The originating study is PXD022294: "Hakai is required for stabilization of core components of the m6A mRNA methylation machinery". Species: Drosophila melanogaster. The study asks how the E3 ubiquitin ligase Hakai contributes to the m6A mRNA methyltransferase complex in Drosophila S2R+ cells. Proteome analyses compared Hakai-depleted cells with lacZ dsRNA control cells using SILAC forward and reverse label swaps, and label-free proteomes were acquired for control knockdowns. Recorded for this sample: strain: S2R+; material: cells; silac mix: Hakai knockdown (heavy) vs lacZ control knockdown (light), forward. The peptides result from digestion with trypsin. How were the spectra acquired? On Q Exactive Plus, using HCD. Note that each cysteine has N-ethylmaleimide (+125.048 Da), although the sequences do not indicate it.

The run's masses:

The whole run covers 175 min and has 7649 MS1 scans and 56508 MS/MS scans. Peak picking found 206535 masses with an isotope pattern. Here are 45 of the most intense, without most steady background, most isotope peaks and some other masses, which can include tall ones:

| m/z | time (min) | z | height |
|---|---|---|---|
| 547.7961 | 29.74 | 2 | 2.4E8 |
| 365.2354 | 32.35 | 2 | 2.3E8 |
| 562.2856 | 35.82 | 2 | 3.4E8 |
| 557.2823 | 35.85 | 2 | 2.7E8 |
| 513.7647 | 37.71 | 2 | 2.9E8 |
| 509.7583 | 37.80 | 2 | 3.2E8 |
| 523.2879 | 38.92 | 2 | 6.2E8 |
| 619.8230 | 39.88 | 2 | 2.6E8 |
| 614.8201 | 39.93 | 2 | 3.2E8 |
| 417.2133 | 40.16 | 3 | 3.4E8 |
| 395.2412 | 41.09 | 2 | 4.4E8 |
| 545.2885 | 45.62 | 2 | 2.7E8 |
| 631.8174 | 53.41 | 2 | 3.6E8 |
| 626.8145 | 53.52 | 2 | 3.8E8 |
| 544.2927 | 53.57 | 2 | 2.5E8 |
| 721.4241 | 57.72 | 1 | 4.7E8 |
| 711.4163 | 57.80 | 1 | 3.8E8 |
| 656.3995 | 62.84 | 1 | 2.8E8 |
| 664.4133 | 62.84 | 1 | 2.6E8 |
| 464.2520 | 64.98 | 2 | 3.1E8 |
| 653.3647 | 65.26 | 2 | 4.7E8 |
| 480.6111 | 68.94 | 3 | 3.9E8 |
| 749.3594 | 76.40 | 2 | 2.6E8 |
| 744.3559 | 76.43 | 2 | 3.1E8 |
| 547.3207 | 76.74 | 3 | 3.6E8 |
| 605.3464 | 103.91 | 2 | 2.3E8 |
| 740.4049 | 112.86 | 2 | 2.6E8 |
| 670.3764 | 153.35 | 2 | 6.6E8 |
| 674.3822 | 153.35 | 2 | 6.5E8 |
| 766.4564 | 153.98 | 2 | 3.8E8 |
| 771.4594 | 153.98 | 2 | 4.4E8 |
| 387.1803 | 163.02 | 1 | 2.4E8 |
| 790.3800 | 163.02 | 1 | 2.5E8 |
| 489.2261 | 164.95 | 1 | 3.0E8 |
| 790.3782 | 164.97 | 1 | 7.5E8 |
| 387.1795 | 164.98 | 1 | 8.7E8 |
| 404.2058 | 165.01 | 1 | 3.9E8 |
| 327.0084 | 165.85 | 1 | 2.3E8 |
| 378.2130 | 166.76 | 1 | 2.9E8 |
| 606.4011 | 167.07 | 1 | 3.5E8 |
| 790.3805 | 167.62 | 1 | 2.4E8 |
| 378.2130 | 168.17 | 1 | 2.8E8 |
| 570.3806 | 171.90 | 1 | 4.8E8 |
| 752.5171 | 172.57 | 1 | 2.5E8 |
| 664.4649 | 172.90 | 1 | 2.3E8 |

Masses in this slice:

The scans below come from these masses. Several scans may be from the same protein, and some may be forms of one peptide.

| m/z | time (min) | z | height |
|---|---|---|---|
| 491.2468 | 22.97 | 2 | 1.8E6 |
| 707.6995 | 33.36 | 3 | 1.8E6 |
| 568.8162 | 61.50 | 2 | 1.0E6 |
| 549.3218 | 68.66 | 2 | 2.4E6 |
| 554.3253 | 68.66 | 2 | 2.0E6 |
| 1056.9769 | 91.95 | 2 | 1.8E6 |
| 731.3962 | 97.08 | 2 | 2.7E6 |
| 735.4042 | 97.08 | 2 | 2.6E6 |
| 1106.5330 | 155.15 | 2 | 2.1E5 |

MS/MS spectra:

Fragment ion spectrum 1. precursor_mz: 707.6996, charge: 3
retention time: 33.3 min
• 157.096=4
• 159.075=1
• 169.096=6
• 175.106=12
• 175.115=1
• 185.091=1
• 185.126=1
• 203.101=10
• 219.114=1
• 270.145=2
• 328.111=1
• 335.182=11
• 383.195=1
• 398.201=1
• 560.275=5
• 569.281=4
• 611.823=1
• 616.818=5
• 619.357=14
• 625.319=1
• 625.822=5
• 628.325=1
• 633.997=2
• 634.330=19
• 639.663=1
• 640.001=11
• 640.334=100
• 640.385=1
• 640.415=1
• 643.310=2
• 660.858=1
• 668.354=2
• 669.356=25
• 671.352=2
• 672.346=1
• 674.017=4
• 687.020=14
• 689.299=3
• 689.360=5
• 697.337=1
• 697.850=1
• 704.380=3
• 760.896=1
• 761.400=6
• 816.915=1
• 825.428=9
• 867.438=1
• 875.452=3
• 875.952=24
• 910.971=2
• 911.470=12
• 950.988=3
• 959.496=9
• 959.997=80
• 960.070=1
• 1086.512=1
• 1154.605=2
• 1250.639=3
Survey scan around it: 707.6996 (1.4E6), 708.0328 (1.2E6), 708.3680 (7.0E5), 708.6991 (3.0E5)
Suggested sequence: TTPATQNSR[Label:13C(6)15N(4)]PSSTIPQSTAR[Label:13C(6)15N(4)] [confident, 99%]
Fragment ions:
y1 185.126
y6 669.356
y6(2+) 335.182
y11 1154.605
y12(2+) 660.858
y13(2+) 704.380
y14(2+) 761.400
y15(2+) 825.428
y16(2+) 875.952
y17(2+) 911.470
y18(2+) 959.997
y18(3+) 640.334
y19(3+) 674.017
b2 203.101
y15-17(2+) 816.915
y16-17(2+) 867.438
y18-18(2+) 950.988
b2-18 185.091
a2 175.106
PA internal 169.096
TPA internal 270.145
PATQ internal 398.201

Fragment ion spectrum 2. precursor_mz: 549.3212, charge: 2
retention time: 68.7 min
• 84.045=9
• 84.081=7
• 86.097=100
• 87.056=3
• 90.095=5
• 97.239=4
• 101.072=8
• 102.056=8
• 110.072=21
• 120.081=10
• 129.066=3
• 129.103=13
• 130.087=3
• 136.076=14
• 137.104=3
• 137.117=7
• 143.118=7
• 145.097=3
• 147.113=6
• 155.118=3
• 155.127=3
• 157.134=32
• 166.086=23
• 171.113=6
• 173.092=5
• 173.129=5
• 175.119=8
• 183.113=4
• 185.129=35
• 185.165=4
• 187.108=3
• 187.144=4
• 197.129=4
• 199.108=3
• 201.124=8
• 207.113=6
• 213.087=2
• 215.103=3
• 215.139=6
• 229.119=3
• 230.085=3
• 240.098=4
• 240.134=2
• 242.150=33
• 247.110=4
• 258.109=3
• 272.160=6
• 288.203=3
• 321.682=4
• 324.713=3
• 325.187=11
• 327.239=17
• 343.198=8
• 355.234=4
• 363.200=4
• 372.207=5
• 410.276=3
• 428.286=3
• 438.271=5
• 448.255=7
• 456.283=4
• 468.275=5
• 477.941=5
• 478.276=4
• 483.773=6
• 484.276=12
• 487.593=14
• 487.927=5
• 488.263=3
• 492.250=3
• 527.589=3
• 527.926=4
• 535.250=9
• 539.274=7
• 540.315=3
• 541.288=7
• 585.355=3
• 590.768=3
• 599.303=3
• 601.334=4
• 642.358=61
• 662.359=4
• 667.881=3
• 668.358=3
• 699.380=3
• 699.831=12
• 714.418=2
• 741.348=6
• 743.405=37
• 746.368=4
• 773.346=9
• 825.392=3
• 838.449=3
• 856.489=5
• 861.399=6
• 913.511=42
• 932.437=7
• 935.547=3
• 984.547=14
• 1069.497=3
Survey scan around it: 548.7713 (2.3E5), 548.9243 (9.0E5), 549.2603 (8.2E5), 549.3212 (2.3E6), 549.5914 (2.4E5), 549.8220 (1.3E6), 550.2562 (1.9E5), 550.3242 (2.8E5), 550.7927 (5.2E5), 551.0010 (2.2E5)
Suggested sequence: IAGLTPEQIR [confident, 99%]
Fragment ions:
y1 175.119
y2 288.203
y5 642.358
y5(2+) 321.682
y6 743.405
y6(2+) 372.207
y7 856.489
y8 913.511
y9 984.547
b2 185.129
b3 242.150
b4 355.234
b5 456.283
y6-18(2+) 363.200
y8-18(2+) 448.255
y9-18(2+) 483.773
b5-18 438.271
a2 157.134
a4 327.239
a5 428.286
precursor-18(2+) 540.315
AG internal 129.066
GL-28 internal 143.118
GL internal 171.113
LT-28 internal 187.144
LT-18 internal 197.129
TP internal 199.108
LT internal 215.139
EQ-18 internal 240.098
EQ internal 258.109
GLT internal 272.160
AGLT internal 343.198
immonium E-18 84.045
immonium L/I 86.097
immonium Q 101.072
immonium E 102.056

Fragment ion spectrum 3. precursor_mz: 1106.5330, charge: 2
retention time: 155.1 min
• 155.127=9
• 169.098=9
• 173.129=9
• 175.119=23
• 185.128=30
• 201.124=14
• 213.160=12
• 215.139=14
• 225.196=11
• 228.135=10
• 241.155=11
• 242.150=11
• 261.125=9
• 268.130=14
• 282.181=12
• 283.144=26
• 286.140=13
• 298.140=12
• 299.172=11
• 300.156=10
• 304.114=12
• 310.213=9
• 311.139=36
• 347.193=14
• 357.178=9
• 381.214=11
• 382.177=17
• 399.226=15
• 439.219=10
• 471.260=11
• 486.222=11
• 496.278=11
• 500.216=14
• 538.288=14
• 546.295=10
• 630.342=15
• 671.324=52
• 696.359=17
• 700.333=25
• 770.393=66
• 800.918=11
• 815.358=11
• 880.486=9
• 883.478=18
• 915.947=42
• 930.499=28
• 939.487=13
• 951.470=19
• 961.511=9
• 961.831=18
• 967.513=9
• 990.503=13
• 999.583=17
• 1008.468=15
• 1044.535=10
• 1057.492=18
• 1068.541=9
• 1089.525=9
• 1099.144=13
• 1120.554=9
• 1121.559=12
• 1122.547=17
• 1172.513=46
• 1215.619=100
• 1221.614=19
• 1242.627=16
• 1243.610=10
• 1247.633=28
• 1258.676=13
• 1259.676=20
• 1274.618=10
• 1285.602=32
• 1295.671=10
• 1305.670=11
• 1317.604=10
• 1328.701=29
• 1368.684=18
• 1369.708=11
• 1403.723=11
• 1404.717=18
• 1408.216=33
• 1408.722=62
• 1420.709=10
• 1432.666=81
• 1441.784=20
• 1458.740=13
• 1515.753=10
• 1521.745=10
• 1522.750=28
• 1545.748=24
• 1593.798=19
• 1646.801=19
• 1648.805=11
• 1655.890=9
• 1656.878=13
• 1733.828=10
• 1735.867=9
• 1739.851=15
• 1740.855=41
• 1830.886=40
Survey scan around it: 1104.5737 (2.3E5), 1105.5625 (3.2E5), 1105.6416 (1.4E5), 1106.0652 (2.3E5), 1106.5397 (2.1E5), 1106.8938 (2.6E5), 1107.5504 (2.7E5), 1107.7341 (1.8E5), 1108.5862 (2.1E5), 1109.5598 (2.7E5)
Suggested sequence: FYAPSTIFIDEIDSLCSR[Label:13C(6)15N(4)] [confident, 99%]
Fragment ions:
y1 185.128
y3 500.216
y5 700.333
y6 815.358
y8 1057.492
y9 1172.513
y10 1285.602
y11 1432.666
y12 1545.748
y13 1646.801
y14 1733.828
y15 1830.886
y15(2+) 915.947
y16(2+) 951.470
b2 311.139
b3 382.177
a2 283.144
PST-18 internal 268.130
PST internal 286.140
APST internal 357.178
PSTI internal 399.226
PSTIF internal 546.295

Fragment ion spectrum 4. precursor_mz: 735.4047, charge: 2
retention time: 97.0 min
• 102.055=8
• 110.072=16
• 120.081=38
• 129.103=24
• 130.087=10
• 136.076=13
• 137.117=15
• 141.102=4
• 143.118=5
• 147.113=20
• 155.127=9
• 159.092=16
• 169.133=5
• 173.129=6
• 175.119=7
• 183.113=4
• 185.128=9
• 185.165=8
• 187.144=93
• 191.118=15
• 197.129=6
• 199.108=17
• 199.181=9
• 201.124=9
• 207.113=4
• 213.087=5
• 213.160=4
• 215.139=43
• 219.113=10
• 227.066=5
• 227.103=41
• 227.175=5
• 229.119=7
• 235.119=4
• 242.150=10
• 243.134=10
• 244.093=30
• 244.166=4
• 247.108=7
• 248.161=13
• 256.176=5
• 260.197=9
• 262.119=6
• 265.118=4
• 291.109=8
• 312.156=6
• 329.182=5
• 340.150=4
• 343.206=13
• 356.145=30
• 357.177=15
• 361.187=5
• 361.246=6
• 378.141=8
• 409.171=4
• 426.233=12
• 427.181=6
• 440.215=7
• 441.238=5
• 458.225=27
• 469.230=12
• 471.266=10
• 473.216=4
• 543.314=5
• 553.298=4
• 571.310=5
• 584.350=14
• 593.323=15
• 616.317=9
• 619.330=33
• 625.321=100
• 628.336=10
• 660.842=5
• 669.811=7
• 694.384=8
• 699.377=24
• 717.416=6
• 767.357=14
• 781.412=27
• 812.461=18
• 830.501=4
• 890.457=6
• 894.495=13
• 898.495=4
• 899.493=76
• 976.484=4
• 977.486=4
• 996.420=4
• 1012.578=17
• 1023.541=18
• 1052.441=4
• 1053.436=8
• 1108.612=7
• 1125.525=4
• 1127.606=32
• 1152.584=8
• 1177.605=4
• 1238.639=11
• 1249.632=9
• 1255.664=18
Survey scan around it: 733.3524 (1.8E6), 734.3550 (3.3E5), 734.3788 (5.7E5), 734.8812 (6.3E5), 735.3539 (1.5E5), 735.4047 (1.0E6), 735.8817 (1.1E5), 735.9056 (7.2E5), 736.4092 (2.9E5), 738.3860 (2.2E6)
Suggested sequence: TLQDISLDLQSTK[Label:13C(6)15N(2)] [confident, 99%]
Fragment ions:
y1 155.127
y2 256.176
y3 343.206
y4 471.266
y5 584.350
y6 699.377
y7 812.461
y8 899.493
y9 1012.578
y11 1255.664
y11(2+) 628.336
b2 215.139
b4 458.225
b5 571.310
b10 1127.606
y1-18 137.117
y11-17 1238.639
y11-18(2+) 619.330
b2-18 197.129
b4-18 440.215
b5-18 553.298
a2 187.144
a5 543.314
LQS internal 329.182
LQD internal 357.177

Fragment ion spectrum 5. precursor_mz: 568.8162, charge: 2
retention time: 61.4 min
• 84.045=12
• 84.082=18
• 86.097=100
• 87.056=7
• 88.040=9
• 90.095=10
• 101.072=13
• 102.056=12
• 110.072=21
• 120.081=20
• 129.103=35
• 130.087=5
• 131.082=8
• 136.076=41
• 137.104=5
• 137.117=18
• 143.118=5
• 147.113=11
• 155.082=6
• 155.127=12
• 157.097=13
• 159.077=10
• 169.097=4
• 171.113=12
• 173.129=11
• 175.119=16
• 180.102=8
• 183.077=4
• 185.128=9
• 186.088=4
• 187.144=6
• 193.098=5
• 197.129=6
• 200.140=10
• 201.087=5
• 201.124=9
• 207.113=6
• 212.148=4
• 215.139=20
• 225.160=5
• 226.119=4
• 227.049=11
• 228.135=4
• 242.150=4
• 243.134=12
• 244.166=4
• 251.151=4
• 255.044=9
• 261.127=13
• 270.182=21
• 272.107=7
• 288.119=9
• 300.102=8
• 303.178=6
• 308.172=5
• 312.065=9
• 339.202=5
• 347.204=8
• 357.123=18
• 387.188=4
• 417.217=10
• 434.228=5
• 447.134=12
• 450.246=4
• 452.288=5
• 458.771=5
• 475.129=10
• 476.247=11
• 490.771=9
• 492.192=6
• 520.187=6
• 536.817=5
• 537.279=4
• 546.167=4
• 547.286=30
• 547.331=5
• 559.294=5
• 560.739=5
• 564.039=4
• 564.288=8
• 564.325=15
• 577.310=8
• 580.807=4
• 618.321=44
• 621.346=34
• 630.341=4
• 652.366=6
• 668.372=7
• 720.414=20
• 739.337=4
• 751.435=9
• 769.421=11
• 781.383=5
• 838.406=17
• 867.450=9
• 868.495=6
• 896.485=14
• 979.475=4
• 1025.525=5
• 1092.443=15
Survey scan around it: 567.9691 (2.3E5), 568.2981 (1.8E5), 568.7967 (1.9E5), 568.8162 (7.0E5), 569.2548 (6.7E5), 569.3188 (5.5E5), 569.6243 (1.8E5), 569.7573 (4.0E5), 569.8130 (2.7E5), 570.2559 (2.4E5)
Suggested sequence: GVLM[Oxidation]VGPPGTGK[Label:13C(6)15N(2)] [confident, 99%]
Fragment ions:
y1 155.127
y2 212.148
y6 564.325
y7 621.346
y8 720.414
y9 867.450
y9(2+) 434.228
y10(2+) 490.771
b2 157.097
b3 270.182
b4 417.217
y1-18 137.117
y5-17 450.246
y10-64(2+) 458.771
b5-64 452.288
a2 129.103
precursor-64(2+) 536.817
immonium L/I 86.097

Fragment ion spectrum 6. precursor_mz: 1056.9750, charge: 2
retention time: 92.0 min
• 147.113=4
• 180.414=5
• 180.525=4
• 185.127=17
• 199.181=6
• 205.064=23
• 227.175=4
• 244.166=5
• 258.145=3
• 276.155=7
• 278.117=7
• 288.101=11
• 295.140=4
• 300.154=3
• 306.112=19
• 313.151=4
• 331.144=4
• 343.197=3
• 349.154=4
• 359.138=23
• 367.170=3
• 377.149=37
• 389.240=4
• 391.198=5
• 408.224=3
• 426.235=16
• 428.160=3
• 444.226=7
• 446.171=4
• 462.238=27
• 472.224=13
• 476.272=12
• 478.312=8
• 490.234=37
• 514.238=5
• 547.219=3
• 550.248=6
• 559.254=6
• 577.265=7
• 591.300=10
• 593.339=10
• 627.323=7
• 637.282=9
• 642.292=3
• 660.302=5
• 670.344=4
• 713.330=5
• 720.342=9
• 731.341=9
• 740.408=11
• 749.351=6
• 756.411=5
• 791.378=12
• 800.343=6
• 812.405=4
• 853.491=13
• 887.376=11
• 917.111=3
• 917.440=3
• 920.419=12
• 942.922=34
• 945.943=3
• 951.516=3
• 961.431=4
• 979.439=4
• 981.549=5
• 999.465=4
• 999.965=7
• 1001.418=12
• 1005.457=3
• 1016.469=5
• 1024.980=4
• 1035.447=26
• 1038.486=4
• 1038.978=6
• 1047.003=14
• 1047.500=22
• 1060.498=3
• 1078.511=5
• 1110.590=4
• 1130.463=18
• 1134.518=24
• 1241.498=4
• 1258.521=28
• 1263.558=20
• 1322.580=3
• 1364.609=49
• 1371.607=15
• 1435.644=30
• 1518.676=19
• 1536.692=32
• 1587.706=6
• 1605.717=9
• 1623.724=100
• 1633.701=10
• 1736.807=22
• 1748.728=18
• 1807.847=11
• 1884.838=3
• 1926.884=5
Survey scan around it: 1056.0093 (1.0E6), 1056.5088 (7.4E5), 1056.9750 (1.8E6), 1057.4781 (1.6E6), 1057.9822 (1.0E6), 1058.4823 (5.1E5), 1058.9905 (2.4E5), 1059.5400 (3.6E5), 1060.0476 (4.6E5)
Suggested sequence: not identified

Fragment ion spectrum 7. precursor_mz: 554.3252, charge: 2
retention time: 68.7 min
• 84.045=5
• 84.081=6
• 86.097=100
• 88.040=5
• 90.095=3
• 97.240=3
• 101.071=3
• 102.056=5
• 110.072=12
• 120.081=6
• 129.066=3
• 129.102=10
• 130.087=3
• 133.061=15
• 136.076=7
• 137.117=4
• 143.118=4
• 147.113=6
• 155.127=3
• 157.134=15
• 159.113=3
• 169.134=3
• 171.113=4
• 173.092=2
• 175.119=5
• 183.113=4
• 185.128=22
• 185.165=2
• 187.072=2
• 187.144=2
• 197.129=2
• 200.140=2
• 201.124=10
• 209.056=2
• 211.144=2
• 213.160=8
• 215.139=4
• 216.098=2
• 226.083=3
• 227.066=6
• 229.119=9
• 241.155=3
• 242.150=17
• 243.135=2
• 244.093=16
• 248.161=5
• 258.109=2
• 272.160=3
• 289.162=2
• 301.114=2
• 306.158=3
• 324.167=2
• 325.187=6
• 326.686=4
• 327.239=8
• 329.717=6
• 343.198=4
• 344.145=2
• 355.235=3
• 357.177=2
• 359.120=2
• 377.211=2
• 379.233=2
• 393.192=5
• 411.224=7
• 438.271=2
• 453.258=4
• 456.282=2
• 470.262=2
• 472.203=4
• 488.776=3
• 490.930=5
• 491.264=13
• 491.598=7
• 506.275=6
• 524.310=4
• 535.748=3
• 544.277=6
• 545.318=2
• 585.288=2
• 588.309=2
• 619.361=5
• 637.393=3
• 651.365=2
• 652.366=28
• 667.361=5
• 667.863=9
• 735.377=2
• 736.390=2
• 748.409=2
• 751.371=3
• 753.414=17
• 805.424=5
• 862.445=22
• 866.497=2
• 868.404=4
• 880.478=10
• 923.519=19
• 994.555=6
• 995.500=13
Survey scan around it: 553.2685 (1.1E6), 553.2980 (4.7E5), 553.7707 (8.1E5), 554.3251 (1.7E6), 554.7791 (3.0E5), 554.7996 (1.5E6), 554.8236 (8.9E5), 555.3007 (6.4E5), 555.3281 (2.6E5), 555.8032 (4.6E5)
Compared with scan 2, the neutral mass is about 10.01 Da heavier. The peaks in common include that scan's b2, b3, b4 and b5. Moved by the same mass, divided by the ion's charge: that scan's y5 to 652.366, y5(2+) to 326.686, y6 to 753.414, y6(2+) to 377.211, y7 to 866.497.
Suggested sequence: IAGLTPEQIR[Label:13C(6)15N(4)] [confident, 99%]
Fragment ions:
y5 652.366
y5(2+) 326.686
y6 753.414
y6(2+) 377.211
y7 866.497
y9 994.555
b2 185.128
b3 242.150
b4 355.235
b5 456.282
b9 923.519
y6-17 736.390
y8-18(2+) 453.258
y9-18(2+) 488.776
b5-18 438.271
a2 157.134
a4 327.239
precursor-18(2+) 545.318
GLT internal 272.160
AGLT internal 343.198
immonium E-18 84.045
immonium L/I 86.097
immonium Q 101.071
immonium E 102.056

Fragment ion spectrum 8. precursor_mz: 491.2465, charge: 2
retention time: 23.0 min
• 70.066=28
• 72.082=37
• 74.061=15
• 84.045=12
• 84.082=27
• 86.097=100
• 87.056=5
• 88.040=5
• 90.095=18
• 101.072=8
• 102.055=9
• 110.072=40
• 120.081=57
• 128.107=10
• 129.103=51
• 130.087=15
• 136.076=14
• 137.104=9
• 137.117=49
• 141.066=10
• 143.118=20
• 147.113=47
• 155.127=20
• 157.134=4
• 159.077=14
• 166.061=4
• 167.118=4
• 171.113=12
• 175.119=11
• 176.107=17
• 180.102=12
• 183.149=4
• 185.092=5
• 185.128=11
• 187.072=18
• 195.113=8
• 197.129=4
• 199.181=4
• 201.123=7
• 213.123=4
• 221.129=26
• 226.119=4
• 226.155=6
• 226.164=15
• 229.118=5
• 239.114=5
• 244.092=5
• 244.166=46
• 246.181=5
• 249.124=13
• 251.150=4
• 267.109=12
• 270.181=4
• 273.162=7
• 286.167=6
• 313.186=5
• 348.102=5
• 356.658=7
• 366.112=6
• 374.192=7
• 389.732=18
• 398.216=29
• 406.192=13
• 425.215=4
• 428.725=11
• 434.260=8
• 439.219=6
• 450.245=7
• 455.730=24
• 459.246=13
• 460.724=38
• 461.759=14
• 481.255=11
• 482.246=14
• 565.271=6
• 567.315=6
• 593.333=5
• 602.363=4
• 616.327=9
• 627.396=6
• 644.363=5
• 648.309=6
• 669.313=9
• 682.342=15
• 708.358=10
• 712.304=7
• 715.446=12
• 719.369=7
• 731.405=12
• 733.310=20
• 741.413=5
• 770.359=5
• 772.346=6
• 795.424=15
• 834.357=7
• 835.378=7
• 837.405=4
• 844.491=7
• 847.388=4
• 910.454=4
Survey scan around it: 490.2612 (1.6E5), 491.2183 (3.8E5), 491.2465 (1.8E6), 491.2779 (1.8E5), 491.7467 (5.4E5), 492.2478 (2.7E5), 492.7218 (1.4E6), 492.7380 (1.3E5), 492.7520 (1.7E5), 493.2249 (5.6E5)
Suggested sequence: ADLDKYEK [probable, 90%]
Fragment ions:
y1 147.113
y3 439.219
y4 567.315
y5 682.342
y6 795.424
y6(2+) 398.216
y7 910.454
y7(2+) 455.730
b2 187.072
b7 835.378
y1-18 129.103
y1-17 130.087
a2 159.077
precursor-18(2+) 482.246
immonium E-18 84.045
immonium K-17 84.082
immonium L/I 86.097
immonium D 88.040
immonium E 102.055
immonium Y 136.076

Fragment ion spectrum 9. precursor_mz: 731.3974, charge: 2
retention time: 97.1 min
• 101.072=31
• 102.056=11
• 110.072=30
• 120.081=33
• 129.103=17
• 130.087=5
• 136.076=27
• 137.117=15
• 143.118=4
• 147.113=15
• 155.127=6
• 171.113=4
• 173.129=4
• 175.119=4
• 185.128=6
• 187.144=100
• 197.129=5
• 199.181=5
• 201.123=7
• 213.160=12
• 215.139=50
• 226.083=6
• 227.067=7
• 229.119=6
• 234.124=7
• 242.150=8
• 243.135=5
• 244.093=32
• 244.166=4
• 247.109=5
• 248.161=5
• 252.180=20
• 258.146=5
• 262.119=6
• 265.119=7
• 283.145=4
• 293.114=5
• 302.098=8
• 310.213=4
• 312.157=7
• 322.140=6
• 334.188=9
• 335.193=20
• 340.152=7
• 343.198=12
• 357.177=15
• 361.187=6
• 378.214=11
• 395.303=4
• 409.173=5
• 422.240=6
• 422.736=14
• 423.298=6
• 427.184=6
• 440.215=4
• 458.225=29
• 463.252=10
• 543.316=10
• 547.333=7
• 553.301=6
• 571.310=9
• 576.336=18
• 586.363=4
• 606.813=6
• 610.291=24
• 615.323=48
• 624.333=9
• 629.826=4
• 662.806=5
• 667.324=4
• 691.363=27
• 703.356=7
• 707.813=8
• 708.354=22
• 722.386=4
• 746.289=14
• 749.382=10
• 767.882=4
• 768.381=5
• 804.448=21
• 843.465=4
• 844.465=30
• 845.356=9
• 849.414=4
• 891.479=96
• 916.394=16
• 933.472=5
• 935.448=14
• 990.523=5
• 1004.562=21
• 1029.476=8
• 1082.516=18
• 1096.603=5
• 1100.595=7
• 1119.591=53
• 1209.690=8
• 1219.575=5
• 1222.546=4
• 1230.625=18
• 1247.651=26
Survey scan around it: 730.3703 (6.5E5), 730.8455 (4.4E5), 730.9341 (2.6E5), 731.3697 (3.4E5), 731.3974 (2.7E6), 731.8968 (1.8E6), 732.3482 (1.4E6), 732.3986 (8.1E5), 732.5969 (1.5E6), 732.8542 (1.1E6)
Relative to scan 4, this peptide measures about 8.01 Da lighter. The peaks in common include scan 4's b2, b4 and b5. Shifted by that mass: that scan's y1 to 147.113, y2 to 248.161, y3 to 335.193, y4 to 463.252, y5 to 576.336.
Suggested sequence: TLQDISLDLQSTK [confident, 99%]
Fragment ions:
y1 147.113
y2 248.161
y3 335.193
y4 463.252
y5 576.336
y6 691.363
y7 804.448
y8 891.479
y9 1004.562
y10 1119.591
y11 1247.651
y11(2+) 624.333
b2 215.139
b3 343.198
b4 458.225
b5 571.310
y1-18 129.103
y1-17 130.087
y11-17 1230.625
y11-18(2+) 615.323
b2-18 197.129
b4-18 440.215
b5-18 553.301
a2 187.144
a5 543.316
precursor-18(2+) 722.386
IS-28 internal 173.129
IS internal 201.123
DI internal 229.119
LQ internal 242.150
QD internal 244.093
LQD internal 357.177
immonium Q 101.072

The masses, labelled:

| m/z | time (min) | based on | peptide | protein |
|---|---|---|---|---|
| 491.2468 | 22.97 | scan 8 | ADLDKYEK | Kat60 |
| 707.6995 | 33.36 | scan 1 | TTPATQNSR[Label:13C(6)15N(4)]PSSTIPQSTAR[Label:13C(6)15N(4)] | Kat60 |
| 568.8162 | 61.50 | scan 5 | GVLM[Oxidation]VGPPGTGK[Label:13C(6)15N(2)] | Kat60 |
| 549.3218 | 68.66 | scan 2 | IAGLTPEQIR | Kat60 |
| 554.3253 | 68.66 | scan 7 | IAGLTPEQIR[Label:13C(6)15N(4)] | Kat60 |
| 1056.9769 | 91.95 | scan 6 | unknown | - |
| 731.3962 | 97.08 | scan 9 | TLQDISLDLQSTK | Kat60 |
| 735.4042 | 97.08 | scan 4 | TLQDISLDLQSTK[Label:13C(6)15N(2)] | Kat60 |
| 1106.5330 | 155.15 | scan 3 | FYAPSTIFIDEIDSLCSR[Label:13C(6)15N(4)] | Kat60 |

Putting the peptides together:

- Scans 1, 2, 3, 4, 5, 7, 8 and 9: 6 peptides of Katanin p60 ATPase-containing subunit A1 (Kat60, A0A0B4KFL3). These scans cover residues 129-141, 204-223, 361-372, 416-433, 551-560 and 590-597 of its 605 residues.